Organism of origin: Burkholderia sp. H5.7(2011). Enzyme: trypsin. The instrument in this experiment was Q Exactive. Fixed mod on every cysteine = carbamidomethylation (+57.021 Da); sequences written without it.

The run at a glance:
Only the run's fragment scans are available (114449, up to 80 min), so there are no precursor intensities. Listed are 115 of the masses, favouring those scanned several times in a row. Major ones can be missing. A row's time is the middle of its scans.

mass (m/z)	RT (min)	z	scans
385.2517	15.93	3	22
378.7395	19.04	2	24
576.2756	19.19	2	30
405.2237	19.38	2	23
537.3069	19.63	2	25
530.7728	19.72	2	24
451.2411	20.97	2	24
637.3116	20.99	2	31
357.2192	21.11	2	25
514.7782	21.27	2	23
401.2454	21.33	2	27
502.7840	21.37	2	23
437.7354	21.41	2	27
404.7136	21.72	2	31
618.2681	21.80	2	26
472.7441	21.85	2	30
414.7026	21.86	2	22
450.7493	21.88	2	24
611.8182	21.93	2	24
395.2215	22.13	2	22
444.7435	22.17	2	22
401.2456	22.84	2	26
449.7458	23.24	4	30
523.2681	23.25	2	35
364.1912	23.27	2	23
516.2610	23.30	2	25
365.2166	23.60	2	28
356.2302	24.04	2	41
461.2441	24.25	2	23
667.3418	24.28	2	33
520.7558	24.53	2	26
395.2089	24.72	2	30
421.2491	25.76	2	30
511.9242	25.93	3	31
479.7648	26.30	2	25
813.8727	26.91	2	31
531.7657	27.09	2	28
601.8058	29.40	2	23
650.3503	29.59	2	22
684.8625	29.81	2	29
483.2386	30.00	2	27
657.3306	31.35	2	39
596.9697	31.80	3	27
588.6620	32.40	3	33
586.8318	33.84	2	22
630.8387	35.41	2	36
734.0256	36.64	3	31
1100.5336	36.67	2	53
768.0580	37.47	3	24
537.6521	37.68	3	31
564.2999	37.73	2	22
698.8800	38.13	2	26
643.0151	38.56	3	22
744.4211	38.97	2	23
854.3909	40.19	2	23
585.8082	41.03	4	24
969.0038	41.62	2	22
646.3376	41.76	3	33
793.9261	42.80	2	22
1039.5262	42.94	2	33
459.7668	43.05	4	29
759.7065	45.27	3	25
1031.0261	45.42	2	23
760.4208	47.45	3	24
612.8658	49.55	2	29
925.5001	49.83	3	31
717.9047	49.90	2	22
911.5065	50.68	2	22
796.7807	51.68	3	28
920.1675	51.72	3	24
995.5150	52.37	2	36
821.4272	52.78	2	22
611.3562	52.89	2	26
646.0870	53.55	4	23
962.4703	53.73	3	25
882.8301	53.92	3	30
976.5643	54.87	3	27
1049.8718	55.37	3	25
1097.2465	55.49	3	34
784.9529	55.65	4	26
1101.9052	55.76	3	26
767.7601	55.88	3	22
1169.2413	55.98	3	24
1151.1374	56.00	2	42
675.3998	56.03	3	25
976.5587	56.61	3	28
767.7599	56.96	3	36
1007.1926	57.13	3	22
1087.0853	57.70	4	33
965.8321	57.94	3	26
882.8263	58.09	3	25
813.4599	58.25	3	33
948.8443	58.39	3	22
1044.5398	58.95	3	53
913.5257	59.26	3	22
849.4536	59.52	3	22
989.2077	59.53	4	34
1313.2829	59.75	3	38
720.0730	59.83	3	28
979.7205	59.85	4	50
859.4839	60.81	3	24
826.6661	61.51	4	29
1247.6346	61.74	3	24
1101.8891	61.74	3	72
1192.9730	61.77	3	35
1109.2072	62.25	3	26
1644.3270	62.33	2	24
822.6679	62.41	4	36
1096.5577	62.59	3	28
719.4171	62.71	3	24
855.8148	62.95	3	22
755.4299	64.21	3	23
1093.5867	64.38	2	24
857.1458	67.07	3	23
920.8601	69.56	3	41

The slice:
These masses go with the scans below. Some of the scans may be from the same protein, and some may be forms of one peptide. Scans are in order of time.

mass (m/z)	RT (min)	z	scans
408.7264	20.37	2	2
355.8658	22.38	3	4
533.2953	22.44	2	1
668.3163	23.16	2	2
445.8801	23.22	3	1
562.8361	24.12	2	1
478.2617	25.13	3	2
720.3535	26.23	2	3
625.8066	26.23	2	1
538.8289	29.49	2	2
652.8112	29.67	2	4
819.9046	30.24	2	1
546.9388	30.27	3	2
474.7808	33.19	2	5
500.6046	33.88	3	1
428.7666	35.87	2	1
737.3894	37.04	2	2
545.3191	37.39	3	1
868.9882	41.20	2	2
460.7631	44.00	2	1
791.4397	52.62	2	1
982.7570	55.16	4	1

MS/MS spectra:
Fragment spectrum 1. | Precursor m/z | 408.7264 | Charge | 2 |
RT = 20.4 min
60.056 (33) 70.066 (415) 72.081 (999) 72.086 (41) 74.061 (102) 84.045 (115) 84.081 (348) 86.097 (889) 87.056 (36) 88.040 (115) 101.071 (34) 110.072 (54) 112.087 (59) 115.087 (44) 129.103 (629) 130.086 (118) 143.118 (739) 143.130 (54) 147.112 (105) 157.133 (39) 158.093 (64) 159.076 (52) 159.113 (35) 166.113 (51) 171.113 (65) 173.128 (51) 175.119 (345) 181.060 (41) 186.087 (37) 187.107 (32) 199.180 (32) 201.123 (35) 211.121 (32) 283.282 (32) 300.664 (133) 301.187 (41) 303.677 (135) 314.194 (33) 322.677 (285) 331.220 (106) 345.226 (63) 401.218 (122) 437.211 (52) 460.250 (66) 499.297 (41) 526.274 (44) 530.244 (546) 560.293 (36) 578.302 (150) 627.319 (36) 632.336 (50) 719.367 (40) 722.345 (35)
Matches: unidentified

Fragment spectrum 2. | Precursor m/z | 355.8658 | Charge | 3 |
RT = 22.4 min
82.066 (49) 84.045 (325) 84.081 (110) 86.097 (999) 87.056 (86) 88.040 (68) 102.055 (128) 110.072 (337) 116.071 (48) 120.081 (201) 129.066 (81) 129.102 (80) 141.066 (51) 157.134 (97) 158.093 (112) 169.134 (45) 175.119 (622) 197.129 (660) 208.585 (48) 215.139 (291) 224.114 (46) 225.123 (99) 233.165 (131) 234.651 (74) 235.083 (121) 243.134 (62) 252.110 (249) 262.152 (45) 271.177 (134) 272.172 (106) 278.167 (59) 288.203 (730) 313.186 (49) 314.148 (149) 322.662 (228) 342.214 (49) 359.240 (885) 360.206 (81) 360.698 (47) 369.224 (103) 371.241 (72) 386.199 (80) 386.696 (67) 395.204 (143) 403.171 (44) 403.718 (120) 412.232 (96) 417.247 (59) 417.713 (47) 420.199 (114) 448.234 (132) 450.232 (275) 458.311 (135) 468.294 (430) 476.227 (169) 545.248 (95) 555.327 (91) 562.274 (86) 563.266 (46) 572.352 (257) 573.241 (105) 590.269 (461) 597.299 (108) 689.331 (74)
Matches:
1. ELNHNVALR (prob. 99%)
Ion assignments:
* 84.045 = imm(E-H2O)
* 86.097 = imm(L/I)
* 87.056 = imm(N)
* 102.055 = a1
* 110.072 = imm(H)
* 158.093 = y1-NH3
* 175.119 = y1
* 215.139 = a2
* 224.114 = int. NH-CO
* 225.123 = b2-H2O
* 243.134 = b2
* 252.110 = int. NH
* 271.177 = y2-NH3
* 278.167 = y5-NH3^2
* 288.203 = y2
* 342.214 = y3-NH3
* 359.240 = y3
* 403.718 = y7-NH3^2
* 412.232 = y7^2
* 458.311 = y4
* 476.227 = b4-H2O
* 555.327 = y5-NH3
* 572.352 = y5
* 590.269 = b5-H2O
* 689.331 = b6-H2O

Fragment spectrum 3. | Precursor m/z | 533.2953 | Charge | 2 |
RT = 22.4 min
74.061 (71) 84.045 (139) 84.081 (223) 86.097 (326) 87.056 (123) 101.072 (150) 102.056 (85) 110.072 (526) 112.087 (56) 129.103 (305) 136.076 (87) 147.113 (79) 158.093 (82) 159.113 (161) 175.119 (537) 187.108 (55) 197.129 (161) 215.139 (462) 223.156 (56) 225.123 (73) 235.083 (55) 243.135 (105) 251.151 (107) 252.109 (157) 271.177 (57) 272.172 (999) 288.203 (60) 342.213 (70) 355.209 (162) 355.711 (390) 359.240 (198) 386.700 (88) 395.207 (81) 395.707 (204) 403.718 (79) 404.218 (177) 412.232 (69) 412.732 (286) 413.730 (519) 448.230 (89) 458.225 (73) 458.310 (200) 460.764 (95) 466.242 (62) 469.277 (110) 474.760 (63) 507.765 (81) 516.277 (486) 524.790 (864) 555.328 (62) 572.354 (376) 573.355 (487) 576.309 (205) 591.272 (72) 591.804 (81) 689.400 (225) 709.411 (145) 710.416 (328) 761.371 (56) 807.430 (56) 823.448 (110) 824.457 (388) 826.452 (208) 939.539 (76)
The same neutral mass as scan 2, at another charge and at about the same time. Shared peaks include that scan's b2, y1, y2, y3, y4, y5 and y7^2.
Matches:
1. ELNHNVALR (prob. 99%)
Ion assignments:
* 84.045 = imm(E-H2O)
* 86.097 = imm(L/I)
* 87.056 = imm(N)
* 102.056 = a1
* 110.072 = imm(H)
* 112.087 = imm(R-NH3)
* 158.093 = y1-NH3
* 175.119 = y1
* 215.139 = a2
* 225.123 = b2-H2O
* 243.135 = b2
* 271.177 = y2-NH3
* 288.203 = y2
* 342.213 = y3-NH3
* 355.209 = y6^2
* 359.240 = y3
* 403.718 = y7-NH3^2
* 412.232 = y7^2
* 458.310 = y4
* 555.328 = y5-NH3
* 572.354 = y5
* 709.411 = y6
* 823.448 = y7

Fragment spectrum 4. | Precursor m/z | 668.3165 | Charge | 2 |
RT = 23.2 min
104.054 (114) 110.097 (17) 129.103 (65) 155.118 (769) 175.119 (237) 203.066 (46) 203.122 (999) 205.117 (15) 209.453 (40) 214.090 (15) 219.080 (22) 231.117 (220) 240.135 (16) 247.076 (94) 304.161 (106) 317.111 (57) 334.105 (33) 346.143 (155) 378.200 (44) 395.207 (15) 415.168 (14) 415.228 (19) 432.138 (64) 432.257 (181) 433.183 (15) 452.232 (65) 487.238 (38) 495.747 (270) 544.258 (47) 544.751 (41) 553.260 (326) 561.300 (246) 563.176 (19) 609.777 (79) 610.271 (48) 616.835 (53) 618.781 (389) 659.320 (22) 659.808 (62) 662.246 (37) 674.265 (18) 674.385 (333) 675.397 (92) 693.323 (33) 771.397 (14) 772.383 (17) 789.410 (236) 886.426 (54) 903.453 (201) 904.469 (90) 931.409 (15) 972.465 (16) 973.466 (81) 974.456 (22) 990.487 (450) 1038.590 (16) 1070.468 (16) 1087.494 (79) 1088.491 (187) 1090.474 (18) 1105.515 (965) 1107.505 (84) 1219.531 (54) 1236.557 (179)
Matches:
1. VMDSNDIEKER (prob. 99%)
Ion assignments:
* 104.054 = imm(M)
* 175.119 = y1
* 203.066 = int. DS
* 203.122 = a2
* 219.080 = int. MD-CO
* 231.117 = b2
* 247.076 = int. MD
* 304.161 = y2
* 317.111 = int. DSN
* 334.105 = int. MDS
* 346.143 = b3
* 395.207 = y6^2
* 415.168 = b4-H2O
* 415.228 = y3-NH3
* 432.138 = int. DSND
* 432.257 = y3
* 452.232 = y7^2
* 487.238 = y8-NH3^2
* 495.747 = y8^2
* 544.258 = y9-H2O^2
* 544.751 = y9-NH3^2
* 553.260 = y9^2
* 561.300 = y4
* 609.777 = y10-H2O^2
* 610.271 = y10-NH3^2
* 618.781 = y10^2
* 659.808 = precursor-NH3^2
* 662.246 = b6
* 674.385 = y5
* 771.397 = y6-H2O
* 772.383 = y6-NH3
* 789.410 = y6
* 886.426 = y7-NH3
* 903.453 = y7
* 973.466 = y8-NH3
* 990.487 = y8
* 1087.494 = y9-H2O
* 1088.491 = y9-NH3
* 1105.515 = y9
* 1219.531 = y10-NH3
* 1236.557 = y10

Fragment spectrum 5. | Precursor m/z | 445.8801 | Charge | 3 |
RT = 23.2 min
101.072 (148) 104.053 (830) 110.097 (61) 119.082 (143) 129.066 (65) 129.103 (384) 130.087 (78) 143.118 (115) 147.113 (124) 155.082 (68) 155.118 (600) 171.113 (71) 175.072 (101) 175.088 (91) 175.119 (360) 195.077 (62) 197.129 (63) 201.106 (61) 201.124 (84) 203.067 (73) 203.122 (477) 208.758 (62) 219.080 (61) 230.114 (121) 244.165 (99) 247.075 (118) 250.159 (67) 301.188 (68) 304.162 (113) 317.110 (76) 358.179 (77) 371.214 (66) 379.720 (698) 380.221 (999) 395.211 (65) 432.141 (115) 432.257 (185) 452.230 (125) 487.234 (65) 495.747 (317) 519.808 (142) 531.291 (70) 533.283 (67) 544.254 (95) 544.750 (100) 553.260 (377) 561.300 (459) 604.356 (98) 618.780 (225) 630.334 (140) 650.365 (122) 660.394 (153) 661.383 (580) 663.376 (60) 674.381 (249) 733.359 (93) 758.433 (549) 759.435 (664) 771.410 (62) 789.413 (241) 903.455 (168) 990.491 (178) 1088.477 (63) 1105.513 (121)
Same neutral mass as scan 4, in a different charge state and at about the same time. The peaks in common include that scan's y6^2, y7, y7^2, y8, y8^2, y9, y9^2 and y10^2.
Matches:
1. VMDSNDIEKER (prob. 99%)
Ion assignments:
* 104.053 = imm(M)
* 175.119 = y1
* 203.122 = a2
* 304.162 = y2
* 317.110 = int. DSN
* 395.211 = y6^2
* 432.257 = y3
* 452.230 = y7^2
* 487.234 = y8-NH3^2
* 495.747 = y8^2
* 544.254 = y9-H2O^2
* 544.750 = y9-NH3^2
* 553.260 = y9^2
* 561.300 = y4
* 618.780 = y10^2
* 674.381 = y5
* 789.413 = y6
* 903.455 = y7
* 990.491 = y8
* 1088.477 = y9-NH3
* 1105.513 = y9
Probably co-isolated: MPGFRPGK, charge 2, m/z 445.24; its peaks: y1 147.113, y3 301.188, y5 604.356, y6 661.383, y7 758.433

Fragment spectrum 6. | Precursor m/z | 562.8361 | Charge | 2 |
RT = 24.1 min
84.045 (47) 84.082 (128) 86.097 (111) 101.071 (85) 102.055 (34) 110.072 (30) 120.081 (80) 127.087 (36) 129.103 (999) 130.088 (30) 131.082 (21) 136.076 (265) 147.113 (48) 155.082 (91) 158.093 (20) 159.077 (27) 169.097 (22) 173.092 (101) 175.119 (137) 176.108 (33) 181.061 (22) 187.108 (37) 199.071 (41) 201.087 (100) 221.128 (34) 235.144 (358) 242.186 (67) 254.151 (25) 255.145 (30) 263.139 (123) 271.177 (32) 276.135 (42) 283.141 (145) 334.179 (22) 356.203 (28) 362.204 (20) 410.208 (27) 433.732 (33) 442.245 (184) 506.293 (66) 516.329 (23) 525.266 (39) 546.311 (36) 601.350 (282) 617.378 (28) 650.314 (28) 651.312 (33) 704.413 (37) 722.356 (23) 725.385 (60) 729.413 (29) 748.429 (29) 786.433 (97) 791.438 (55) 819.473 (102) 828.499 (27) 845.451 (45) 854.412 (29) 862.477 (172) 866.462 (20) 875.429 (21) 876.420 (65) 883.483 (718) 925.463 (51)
Matches:
1. IKPGQPVVMR (prob. 99%)
Ion assignments:
* 84.045 = imm(Q-NH3)
* 84.082 = imm(K-NH3)
* 86.097 = imm(L/I)
* 101.071 = imm(Q)
* 158.093 = y1-NH3
* 175.119 = y1
* 242.186 = b2
* 254.151 = b5-NH3^2
* 283.141 = int. PGQ
* 433.732 = y8-NH3^2
* 442.245 = y8^2
* 506.293 = y9^2
* 601.350 = y5
* 729.413 = y6
* 786.433 = y7
* 866.462 = y8-NH3
* 883.483 = y8
Probably co-isolated: AEAESLYQSK, charge 2, m/z 563.27; its peaks: y1 147.113, b2 201.087, y3 362.204, y4 525.266, y6 725.385, y8 925.463

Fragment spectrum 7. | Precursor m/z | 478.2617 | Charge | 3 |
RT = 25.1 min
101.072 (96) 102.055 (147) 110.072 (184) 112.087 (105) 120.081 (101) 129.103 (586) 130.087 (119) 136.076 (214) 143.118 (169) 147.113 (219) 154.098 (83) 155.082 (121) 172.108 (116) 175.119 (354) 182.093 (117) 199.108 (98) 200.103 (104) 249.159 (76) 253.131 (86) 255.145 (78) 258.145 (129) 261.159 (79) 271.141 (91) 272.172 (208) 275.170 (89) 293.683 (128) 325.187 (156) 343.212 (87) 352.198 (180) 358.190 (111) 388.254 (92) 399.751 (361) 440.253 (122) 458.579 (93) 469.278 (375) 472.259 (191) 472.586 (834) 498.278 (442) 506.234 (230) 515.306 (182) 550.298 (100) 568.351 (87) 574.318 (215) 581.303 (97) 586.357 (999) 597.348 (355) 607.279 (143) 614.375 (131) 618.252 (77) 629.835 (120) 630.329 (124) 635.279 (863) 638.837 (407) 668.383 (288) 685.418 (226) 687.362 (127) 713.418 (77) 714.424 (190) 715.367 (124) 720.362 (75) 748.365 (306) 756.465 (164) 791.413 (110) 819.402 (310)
Matches:
1. REGYELAVSRPR (prob. 99%)
Ion assignments:
* 102.055 = imm(E)
* 112.087 = imm(R-NH3)
* 136.076 = imm(Y)
* 175.119 = y1
* 255.145 = y2-NH3
* 258.145 = int. AVS
* 272.172 = y2
* 343.212 = y6^2
* 399.751 = y7^2
* 472.259 = precursor-H2O^3
* 472.586 = precursor-NH3^3
* 498.278 = y4-NH3
* 506.234 = b4
* 515.306 = y4
* 574.318 = y10^2
* 581.303 = b10^2
* 597.348 = y5-NH3
* 614.375 = y5
* 618.252 = b5-NH3
* 629.835 = b11^2
* 630.329 = y11-NH3^2
* 635.279 = b5
* 638.837 = y11^2
* 668.383 = y6-NH3
* 685.418 = y6
* 748.365 = b6
* 791.413 = a7
* 819.402 = b7
Probably co-isolated: QAAVPTLQK, charge 2, m/z 478.28; its peaks: y1 147.113, b2 200.103, b3 271.141, y2 275.170, y3 388.254, y5 586.357, y7 756.465

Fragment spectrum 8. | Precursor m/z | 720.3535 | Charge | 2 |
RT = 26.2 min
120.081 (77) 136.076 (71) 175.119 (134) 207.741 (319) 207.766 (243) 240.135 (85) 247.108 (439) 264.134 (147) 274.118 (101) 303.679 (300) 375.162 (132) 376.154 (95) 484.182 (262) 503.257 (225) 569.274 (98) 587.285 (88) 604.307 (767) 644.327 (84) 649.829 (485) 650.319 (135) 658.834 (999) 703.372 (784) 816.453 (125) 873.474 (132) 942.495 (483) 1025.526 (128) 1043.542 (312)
Matches: no confident match

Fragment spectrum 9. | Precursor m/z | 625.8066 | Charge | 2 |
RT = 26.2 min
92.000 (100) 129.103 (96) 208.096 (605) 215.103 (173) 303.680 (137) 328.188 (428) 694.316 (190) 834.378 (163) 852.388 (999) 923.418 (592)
Matches: no reliable match

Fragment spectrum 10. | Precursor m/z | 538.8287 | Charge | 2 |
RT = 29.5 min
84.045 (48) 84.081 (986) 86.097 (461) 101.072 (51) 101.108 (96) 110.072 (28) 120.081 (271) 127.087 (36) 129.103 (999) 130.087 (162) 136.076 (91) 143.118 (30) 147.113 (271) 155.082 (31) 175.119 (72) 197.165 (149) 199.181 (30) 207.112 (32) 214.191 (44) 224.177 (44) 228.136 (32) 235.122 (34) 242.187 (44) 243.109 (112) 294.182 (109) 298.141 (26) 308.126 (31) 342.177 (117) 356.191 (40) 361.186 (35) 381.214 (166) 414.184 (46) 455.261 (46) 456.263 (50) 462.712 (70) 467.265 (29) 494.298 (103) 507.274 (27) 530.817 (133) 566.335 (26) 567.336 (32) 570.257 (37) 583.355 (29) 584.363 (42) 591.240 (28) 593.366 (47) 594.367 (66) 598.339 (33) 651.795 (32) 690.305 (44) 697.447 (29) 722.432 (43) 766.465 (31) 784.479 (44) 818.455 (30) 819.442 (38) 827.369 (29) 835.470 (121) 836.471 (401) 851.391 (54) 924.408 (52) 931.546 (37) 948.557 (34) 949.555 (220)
Matches:
1. KINQVLSFK (prob. 99%)
Ion assignments:
* 84.045 = imm(Q-NH3)
* 84.081 = imm(K-NH3)
* 86.097 = imm(L/I)
* 101.072 = imm(Q)
* 101.108 = a1
* 120.081 = imm(F)
* 129.103 = y1-H2O
* 130.087 = y1-NH3
* 147.113 = y1
* 214.191 = a2
* 224.177 = b2-H2O
* 242.187 = b2
* 294.182 = y2
* 342.177 = int. NQV
* 356.191 = int. INQ
* 381.214 = y3
* 455.261 = int. INQV
* 467.265 = b4-NH3
* 494.298 = y4
* 566.335 = b5-NH3
* 583.355 = b5
* 593.366 = y5
* 835.470 = y7
* 948.557 = y8

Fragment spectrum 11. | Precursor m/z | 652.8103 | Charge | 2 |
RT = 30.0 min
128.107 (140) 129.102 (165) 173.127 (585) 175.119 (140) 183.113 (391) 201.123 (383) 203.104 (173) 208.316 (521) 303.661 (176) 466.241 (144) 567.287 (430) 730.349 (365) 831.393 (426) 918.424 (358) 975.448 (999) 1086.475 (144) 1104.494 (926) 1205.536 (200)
Matches:
1. VTEGSTYTSFGR (prob. 99%)
Ion assignments:
* 173.127 = a2
* 175.119 = y1
* 183.113 = b2-H2O
* 201.123 = b2
* 466.241 = y4
* 567.287 = y5
* 730.349 = y6
* 831.393 = y7
* 918.424 = y8
* 975.448 = y9
* 1086.475 = y10-H2O
* 1104.494 = y10
* 1205.536 = y11

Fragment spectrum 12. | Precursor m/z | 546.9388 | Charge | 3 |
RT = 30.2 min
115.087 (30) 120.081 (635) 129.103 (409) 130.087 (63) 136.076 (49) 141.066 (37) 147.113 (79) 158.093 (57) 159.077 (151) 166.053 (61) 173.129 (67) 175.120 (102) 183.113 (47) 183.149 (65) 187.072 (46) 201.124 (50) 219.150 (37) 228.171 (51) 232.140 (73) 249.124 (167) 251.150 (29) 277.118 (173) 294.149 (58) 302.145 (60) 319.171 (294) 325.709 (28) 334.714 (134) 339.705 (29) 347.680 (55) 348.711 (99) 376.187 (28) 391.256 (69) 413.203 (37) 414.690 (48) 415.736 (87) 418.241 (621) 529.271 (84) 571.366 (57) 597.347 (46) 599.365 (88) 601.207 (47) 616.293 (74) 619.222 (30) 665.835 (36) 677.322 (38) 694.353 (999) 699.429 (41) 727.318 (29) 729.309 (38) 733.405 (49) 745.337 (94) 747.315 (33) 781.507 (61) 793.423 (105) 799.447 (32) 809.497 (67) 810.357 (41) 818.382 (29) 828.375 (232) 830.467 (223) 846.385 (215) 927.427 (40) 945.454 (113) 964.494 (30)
Matches:
1. VKDTGDETVFEVSGR (prob. 98%)
Ion assignments:
* 120.081 = imm(F)
* 141.066 = int. TG-H2O
* 158.093 = y1-NH3
* 159.077 = int. TG
* 173.129 = int. TV-CO
* 175.120 = y1
* 183.113 = int. TV-H2O
* 201.124 = int. TV
* 228.171 = b2
* 232.140 = y2
* 249.124 = int. FE-CO
* 277.118 = int. FE
* 302.145 = y3-NH3
* 319.171 = y3
* 347.680 = y6^2
* 376.187 = int. VFE
* 414.690 = b8-H2O^2
* 418.241 = y4
* 529.271 = y5-H2O
* 616.293 = b6
* 677.322 = y6-NH3
* 694.353 = y6
* 745.337 = b7
* 793.423 = y7
* 828.375 = b8-H2O
* 846.385 = b8
* 945.454 = b9

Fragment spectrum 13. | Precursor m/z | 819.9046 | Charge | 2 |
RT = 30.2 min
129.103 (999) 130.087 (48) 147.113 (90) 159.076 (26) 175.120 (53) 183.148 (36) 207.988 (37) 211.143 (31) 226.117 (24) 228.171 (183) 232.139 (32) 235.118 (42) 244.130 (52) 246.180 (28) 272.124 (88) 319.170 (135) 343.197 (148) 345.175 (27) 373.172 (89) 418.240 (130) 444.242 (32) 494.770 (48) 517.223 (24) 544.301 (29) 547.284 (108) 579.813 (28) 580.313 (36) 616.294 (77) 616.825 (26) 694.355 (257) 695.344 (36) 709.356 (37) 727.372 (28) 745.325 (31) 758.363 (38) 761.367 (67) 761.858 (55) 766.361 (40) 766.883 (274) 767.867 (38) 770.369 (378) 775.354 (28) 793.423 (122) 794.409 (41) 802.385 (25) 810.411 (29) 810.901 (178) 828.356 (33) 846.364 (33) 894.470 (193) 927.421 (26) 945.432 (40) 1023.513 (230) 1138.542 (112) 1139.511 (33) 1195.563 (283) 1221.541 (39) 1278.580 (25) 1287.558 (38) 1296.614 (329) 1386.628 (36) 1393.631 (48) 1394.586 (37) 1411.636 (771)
Same neutral mass as scan 12, at another charge and at about the same time. Recurring here: that scan's b6, b7, y1, y2, y3, y4, y6 and y7.
Matches:
1. VKDTGDETVFEVSGR (prob. 99%)
Ion assignments:
* 159.076 = int. TG
* 175.120 = y1
* 211.143 = b2-NH3
* 228.171 = b2
* 232.139 = y2
* 244.130 = int. KD
* 319.170 = y3
* 343.197 = b3
* 345.175 = int. KDT
* 373.172 = b7^2
* 418.240 = y4
* 444.242 = b4
* 547.284 = y5
* 616.294 = b6
* 694.355 = y6
* 745.325 = b7
* 761.367 = y14-H2O^2
* 761.858 = y14-NH3^2
* 770.369 = y14^2
* 793.423 = y7
* 810.901 = precursor-H2O^2
* 894.470 = y8
* 1023.513 = y9
* 1138.542 = y10
* 1195.563 = y11
* 1278.580 = y12-H2O
* 1296.614 = y12
* 1393.631 = y13-H2O
* 1394.586 = y13-NH3
* 1411.636 = y13

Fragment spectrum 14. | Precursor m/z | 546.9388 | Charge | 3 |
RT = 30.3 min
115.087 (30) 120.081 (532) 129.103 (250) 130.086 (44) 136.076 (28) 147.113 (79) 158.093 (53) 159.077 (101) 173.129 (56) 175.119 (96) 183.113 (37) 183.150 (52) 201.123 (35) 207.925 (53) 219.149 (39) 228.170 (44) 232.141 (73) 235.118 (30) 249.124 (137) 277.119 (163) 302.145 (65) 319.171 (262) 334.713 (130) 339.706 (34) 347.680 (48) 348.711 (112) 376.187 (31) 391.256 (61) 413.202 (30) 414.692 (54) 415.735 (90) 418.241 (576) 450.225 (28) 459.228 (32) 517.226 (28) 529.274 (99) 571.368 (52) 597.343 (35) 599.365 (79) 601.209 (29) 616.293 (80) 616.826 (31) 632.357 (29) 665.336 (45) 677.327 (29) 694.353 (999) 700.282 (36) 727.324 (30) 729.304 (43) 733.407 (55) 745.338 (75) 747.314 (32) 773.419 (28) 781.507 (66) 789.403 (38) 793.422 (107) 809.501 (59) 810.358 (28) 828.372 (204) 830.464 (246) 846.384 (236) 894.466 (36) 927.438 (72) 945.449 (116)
The same precursor as scan 12 and at about the same time. Recurring here: that scan's b9, y1, y2, y3, y4, y6, y6^2 and y7.
Matches:
1. VKDTGDETVFEVSGR (prob. 98%)
Ion assignments:
* 120.081 = imm(F)
* 158.093 = y1-NH3
* 159.077 = int. TG
* 173.129 = int. TV-CO
* 175.119 = y1
* 183.113 = int. TV-H2O
* 201.123 = int. TV
* 228.170 = b2
* 232.141 = y2
* 249.124 = int. FE-CO
* 277.119 = int. FE
* 302.145 = y3-NH3
* 319.171 = y3
* 347.680 = y6^2
* 376.187 = int. VFE
* 414.692 = b8-H2O^2
* 418.241 = y4
* 529.274 = y5-H2O
* 616.293 = b6
* 677.327 = y6-NH3
* 694.353 = y6
* 727.324 = b7-H2O
* 745.338 = b7
* 793.422 = y7
* 828.372 = b8-H2O
* 846.384 = b8
* 894.466 = y8
* 927.438 = b9-H2O
* 945.449 = b9

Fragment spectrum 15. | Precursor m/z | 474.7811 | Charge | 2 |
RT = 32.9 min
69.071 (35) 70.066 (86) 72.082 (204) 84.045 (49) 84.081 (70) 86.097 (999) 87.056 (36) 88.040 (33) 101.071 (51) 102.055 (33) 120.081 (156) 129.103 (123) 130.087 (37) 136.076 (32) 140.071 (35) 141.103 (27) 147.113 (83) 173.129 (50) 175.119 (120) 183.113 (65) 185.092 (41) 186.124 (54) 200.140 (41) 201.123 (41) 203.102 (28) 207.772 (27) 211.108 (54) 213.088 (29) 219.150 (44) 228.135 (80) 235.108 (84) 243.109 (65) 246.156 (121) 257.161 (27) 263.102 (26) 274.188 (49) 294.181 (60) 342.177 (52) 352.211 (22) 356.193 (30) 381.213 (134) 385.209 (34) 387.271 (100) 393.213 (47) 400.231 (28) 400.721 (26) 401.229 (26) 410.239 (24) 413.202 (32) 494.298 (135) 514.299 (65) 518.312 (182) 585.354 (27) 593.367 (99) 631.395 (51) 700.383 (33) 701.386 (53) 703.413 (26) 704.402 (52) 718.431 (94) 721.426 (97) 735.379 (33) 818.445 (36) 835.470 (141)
Relative to scan 10, this peptide measures about 128.10 Da lighter. Shared peaks include that scan's y1, y2, y3, y4, y5 and y7.
Matches:
1. INQVLSFK (prob. 99%)
Ion assignments:
* 72.082 = imm(V)
* 84.045 = imm(Q-NH3)
* 84.081 = imm(K-NH3)
* 86.097 = imm(L/I)
* 87.056 = imm(N)
* 101.071 = imm(Q)
* 120.081 = imm(F)
* 129.103 = y1-H2O
* 130.087 = y1-NH3
* 147.113 = y1
* 173.129 = int. LS-CO
* 183.113 = int. LS-H2O
* 200.140 = a2
* 201.123 = int. LS
* 211.108 = b2-NH3
* 228.135 = b2
* 235.108 = int. SF
* 243.109 = int. NQ
* 294.181 = y2
* 342.177 = int. NQV
* 352.211 = y6-H2O^2
* 356.193 = b3
* 381.213 = y3
* 494.298 = y4
* 593.367 = y5
* 703.413 = y6-H2O
* 704.402 = y6-NH3
* 721.426 = y6
* 818.445 = y7-NH3
* 835.470 = y7

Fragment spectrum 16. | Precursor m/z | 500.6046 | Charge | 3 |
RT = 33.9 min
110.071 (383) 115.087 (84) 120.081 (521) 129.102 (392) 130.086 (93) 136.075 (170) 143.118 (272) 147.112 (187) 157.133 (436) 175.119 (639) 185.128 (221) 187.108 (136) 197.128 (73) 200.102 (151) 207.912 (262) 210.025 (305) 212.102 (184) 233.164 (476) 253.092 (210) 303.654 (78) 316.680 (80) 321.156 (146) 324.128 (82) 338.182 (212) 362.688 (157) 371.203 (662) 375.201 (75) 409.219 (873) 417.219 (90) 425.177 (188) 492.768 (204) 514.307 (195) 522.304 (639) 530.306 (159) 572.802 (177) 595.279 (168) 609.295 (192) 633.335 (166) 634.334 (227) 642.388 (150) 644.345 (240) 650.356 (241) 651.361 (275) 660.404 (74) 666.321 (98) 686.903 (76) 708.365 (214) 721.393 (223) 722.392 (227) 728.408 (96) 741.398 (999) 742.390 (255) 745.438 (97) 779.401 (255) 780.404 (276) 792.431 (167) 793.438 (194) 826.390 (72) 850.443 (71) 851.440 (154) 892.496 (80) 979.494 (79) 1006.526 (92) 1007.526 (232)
Matches:
1. LATAHDVAAQIAYR (prob. 99%)
Ion assignments:
* 110.071 = imm(H)
* 136.075 = imm(Y)
* 157.133 = a2
* 175.119 = y1
* 185.128 = b2
* 321.156 = y2-NH3
* 324.128 = int. AHD
* 338.182 = y2
* 409.219 = y3
* 425.177 = int. TAHD
* 522.304 = y4
* 572.802 = b12-H2O^2
* 609.295 = b6
* 633.335 = y5-NH3
* 650.356 = y5
* 708.365 = b7
* 721.393 = y6
* 779.401 = b8
* 792.431 = y7
* 850.443 = b9
* 1006.526 = y9

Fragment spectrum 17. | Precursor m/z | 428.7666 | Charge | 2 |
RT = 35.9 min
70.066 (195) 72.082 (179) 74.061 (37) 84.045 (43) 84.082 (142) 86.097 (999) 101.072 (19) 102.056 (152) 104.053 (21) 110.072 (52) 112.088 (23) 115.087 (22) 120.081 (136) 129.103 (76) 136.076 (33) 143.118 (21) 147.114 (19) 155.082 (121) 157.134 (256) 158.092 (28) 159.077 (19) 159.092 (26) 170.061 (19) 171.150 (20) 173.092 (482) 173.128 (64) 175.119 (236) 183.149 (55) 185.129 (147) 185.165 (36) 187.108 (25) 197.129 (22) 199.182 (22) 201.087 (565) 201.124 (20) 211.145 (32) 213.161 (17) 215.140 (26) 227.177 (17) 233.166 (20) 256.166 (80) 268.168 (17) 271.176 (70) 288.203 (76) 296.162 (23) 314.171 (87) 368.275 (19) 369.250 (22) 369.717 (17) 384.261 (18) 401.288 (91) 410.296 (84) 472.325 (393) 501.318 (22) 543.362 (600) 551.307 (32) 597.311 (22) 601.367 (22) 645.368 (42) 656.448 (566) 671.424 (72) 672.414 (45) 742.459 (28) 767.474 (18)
Matches:
1. AELAAILR (prob. 95%)
Ion assignments:
* 84.045 = imm(E-H2O)
* 86.097 = imm(L/I)
* 102.056 = imm(E)
* 112.088 = imm(R-NH3)
* 157.134 = int. LA-CO
* 158.092 = y1-NH3
* 173.092 = a2
* 175.119 = y1
* 185.129 = int. LA
* 199.182 = int. IL-CO
* 201.087 = b2
* 227.177 = int. IL
* 256.166 = int. LAA
* 271.176 = y2-NH3
* 288.203 = y2
* 296.162 = b3-H2O
* 314.171 = b3
* 369.250 = int. LAAI
* 384.261 = y3-NH3
* 401.288 = y3
* 472.325 = y4
* 543.362 = y5
* 656.448 = y6
* 767.474 = y7-H2O

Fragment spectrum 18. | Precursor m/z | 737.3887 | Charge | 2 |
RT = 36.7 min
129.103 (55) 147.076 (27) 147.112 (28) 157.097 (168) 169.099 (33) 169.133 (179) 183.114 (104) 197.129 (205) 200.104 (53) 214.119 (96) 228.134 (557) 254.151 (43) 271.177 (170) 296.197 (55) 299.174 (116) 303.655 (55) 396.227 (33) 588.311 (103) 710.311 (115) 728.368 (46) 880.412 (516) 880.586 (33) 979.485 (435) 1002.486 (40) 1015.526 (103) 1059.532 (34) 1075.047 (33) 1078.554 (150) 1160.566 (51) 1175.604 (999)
Matches:
1. VGAAPVVGIYRDDAA (prob. 99%)
Ion assignments:
* 129.103 = a2
* 157.097 = b2
* 169.099 = int. AP
* 169.133 = int. PV-CO
* 197.129 = int. PV
* 200.104 = int. GAA
* 228.134 = b3
* 271.177 = a4
* 296.197 = int. PVV
* 299.174 = b4
* 396.227 = b5
* 588.311 = y11^2
* 710.311 = y6
* 880.412 = y8
* 979.485 = y9
* 1078.554 = y10
* 1175.604 = y11

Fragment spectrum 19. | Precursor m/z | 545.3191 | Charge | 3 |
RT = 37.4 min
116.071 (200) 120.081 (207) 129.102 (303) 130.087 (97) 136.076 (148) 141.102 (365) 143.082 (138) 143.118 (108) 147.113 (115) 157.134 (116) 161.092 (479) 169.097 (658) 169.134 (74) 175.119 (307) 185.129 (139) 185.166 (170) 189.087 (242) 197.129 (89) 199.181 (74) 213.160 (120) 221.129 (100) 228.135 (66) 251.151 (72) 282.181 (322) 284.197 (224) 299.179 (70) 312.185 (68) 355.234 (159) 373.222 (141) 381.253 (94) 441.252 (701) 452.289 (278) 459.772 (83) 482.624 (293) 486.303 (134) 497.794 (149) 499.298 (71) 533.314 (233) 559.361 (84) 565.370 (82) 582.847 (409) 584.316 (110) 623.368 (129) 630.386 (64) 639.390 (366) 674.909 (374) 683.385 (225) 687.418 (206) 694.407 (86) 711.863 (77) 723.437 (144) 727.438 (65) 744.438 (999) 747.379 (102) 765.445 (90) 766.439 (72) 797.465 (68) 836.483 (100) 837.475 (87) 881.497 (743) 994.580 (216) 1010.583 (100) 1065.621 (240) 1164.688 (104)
Matches:
1. TSPAIVAIHGGAGTILR (prob. 99%)
Ion assignments:
* 141.102 = int. PA-CO
* 157.134 = int. AI-CO
* 161.092 = a2
* 169.097 = int. PA
* 175.119 = y1
* 185.129 = int. AI
* 185.166 = int. IV-CO
* 189.087 = b2
* 213.160 = int. IV
* 251.151 = int. IH
* 282.181 = int. PAI
* 284.197 = int. AIV
* 355.234 = int. AIVA
* 381.253 = int. PAIV
* 441.252 = y9^2
* 452.289 = int. PAIVA
* 482.624 = y15^3
* 497.794 = y10^2
* 533.314 = y11^2
* 559.361 = y5
* 565.370 = int. PAIVAI
* 582.847 = y12^2
* 639.390 = y13^2
* 674.909 = y14^2
* 687.418 = y7
* 723.437 = y15^2
* 744.438 = y8
* 881.497 = y9
* 994.580 = y10
* 1065.621 = y11
* 1164.688 = y12

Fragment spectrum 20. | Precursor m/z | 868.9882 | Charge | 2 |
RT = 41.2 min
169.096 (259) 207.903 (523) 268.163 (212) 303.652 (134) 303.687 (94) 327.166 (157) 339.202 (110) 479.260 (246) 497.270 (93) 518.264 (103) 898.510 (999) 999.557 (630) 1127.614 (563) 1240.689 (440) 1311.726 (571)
Matches:
1. GTPAVALQAPLTVSAGAGR (prob. 90%)
Ion assignments:
* 169.096 = int. PA
* 268.163 = int. PAV
* 327.166 = b4
* 339.202 = int. PAVA
* 479.260 = b6-H2O
* 497.270 = b6
* 518.264 = y6
* 999.557 = y11
* 1127.614 = y12
* 1240.689 = y13
* 1311.726 = y14

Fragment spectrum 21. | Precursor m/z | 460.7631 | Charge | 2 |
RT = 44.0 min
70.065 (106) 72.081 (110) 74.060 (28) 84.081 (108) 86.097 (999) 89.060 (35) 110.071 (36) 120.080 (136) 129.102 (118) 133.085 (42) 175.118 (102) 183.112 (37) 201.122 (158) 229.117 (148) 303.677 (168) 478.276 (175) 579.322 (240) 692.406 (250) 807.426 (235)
Matches:
1. IDLTGVFR (prob. 90%)
Ion assignments:
* 72.081 = imm(V)
* 74.060 = imm(T)
* 86.097 = imm(L/I)
* 120.080 = imm(F)
* 175.118 = y1
* 201.122 = a2
* 229.117 = b2
* 478.276 = y4
* 579.322 = y5
* 692.406 = y6
* 807.426 = y7

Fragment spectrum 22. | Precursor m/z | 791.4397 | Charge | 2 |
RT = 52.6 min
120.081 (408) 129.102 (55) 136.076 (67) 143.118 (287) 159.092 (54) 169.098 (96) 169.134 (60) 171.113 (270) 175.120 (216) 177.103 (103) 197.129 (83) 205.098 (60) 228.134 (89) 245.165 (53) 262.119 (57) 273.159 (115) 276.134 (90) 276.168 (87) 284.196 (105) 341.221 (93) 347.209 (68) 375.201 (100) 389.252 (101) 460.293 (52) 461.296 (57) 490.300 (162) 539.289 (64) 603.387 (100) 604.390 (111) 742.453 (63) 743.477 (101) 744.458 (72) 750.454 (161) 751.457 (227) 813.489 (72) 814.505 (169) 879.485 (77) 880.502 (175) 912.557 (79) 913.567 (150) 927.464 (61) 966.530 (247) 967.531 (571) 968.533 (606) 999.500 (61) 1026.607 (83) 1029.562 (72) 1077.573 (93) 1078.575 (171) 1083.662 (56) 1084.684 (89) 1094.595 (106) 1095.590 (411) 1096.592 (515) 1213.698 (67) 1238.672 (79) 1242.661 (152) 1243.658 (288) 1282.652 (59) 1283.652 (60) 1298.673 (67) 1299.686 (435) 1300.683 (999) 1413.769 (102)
Matches:
1. GLIGFQSEFLTLTR (prob. 99%)
Ion assignments:
* 120.081 = imm(F)
* 143.118 = a2
* 171.113 = b2
* 175.120 = y1
* 276.168 = y2
* 284.196 = b3
* 341.221 = b4
* 389.252 = y3
* 490.300 = y4
* 539.289 = y9-NH3^2
* 603.387 = y5
* 750.454 = y6
* 879.485 = y7
* 966.530 = y8
* 1077.573 = y9-NH3
* 1094.595 = y9
* 1298.673 = y11

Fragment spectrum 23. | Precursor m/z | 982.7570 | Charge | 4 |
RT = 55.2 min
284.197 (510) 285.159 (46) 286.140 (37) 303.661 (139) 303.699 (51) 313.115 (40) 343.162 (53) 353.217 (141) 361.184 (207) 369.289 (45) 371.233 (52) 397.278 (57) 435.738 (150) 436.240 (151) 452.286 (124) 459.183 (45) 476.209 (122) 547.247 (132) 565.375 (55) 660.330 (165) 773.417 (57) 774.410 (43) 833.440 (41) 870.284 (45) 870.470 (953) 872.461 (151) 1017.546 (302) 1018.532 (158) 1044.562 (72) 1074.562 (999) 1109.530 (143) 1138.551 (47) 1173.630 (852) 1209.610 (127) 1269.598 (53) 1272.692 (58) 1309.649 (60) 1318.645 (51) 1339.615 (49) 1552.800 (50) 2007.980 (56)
Matches: no reliable match

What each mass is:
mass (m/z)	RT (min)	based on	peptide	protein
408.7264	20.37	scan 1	unlabelled	-
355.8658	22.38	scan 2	ELNHNVALR	typA
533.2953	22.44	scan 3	ELNHNVALR	typA
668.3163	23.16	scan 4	VMDSNDIEKER	typA
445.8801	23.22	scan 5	VMDSNDIEKER	typA
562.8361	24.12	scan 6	IKPGQPVVMR	typA
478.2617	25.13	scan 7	REGYELAVSRPR	typA
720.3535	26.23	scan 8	unlabelled	-
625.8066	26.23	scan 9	unlabelled	-
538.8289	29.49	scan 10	KINQVLSFK	typA
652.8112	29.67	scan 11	VTEGSTYTSFGR	Translocation and assembly module TamB C-terminal domain-containing protein (A0AAQ0F760)
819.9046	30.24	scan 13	VKDTGDETVFEVSGR	a variant or close relative of typA
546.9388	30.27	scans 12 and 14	VKDTGDETVFEVSGR	a variant or close relative of typA
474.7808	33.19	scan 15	INQVLSFK	typA
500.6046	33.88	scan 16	LATAHDVAAQIAYR	Isoaspartyl peptidase (A0AAW3NGB4)
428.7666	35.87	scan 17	AELAAILR	Isoaspartyl peptidase (A0AAW3NGB4)
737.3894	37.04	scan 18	VGAAPVVGIYRDDAA	Isoaspartyl peptidase (A0AAW3NGB4)
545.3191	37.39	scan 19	TSPAIVAIHGGAGTILR	Isoaspartyl peptidase (A0AAW3NGB4)
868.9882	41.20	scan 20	GTPAVALQAPLTVSAGAGR	Translocation and assembly module TamB C-terminal domain-containing protein (A0AAQ0F760)
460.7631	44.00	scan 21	IDLTGVFR	Translocation and assembly module TamB C-terminal domain-containing protein (A0AAQ0F760)
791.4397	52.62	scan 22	GLIGFQSEFLTLTR	typA
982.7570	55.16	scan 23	unlabelled	-

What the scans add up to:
- Scans 2, 3, 4, 5, 6, 7, 10, 12, 13, 14, 15 and 22: 8 peptides of Large ribosomal subunit assembly factor BipA (typA, A0A1R1JAT2, Burkholderia ubonensis) or of its close relatives.
- Scans 11, 20 and 21: 3 peptides of Translocation and assembly module TamB C-terminal domain-containing protein (DPR02_30715, A0AAQ0F760, Burkholderia cepacia). These scans cover residues 470-477, 742-760 and 1160-1171 of its 1363 residues.
- Scans 16, 17, 18 and 19: 4 peptides of Isoaspartyl peptidase (WK53_22430, A0AAW3NGB4, Burkholderia ubonensis). These scans cover residues 2-18, 31-38, 248-261 and 311-325 of its 325 residues.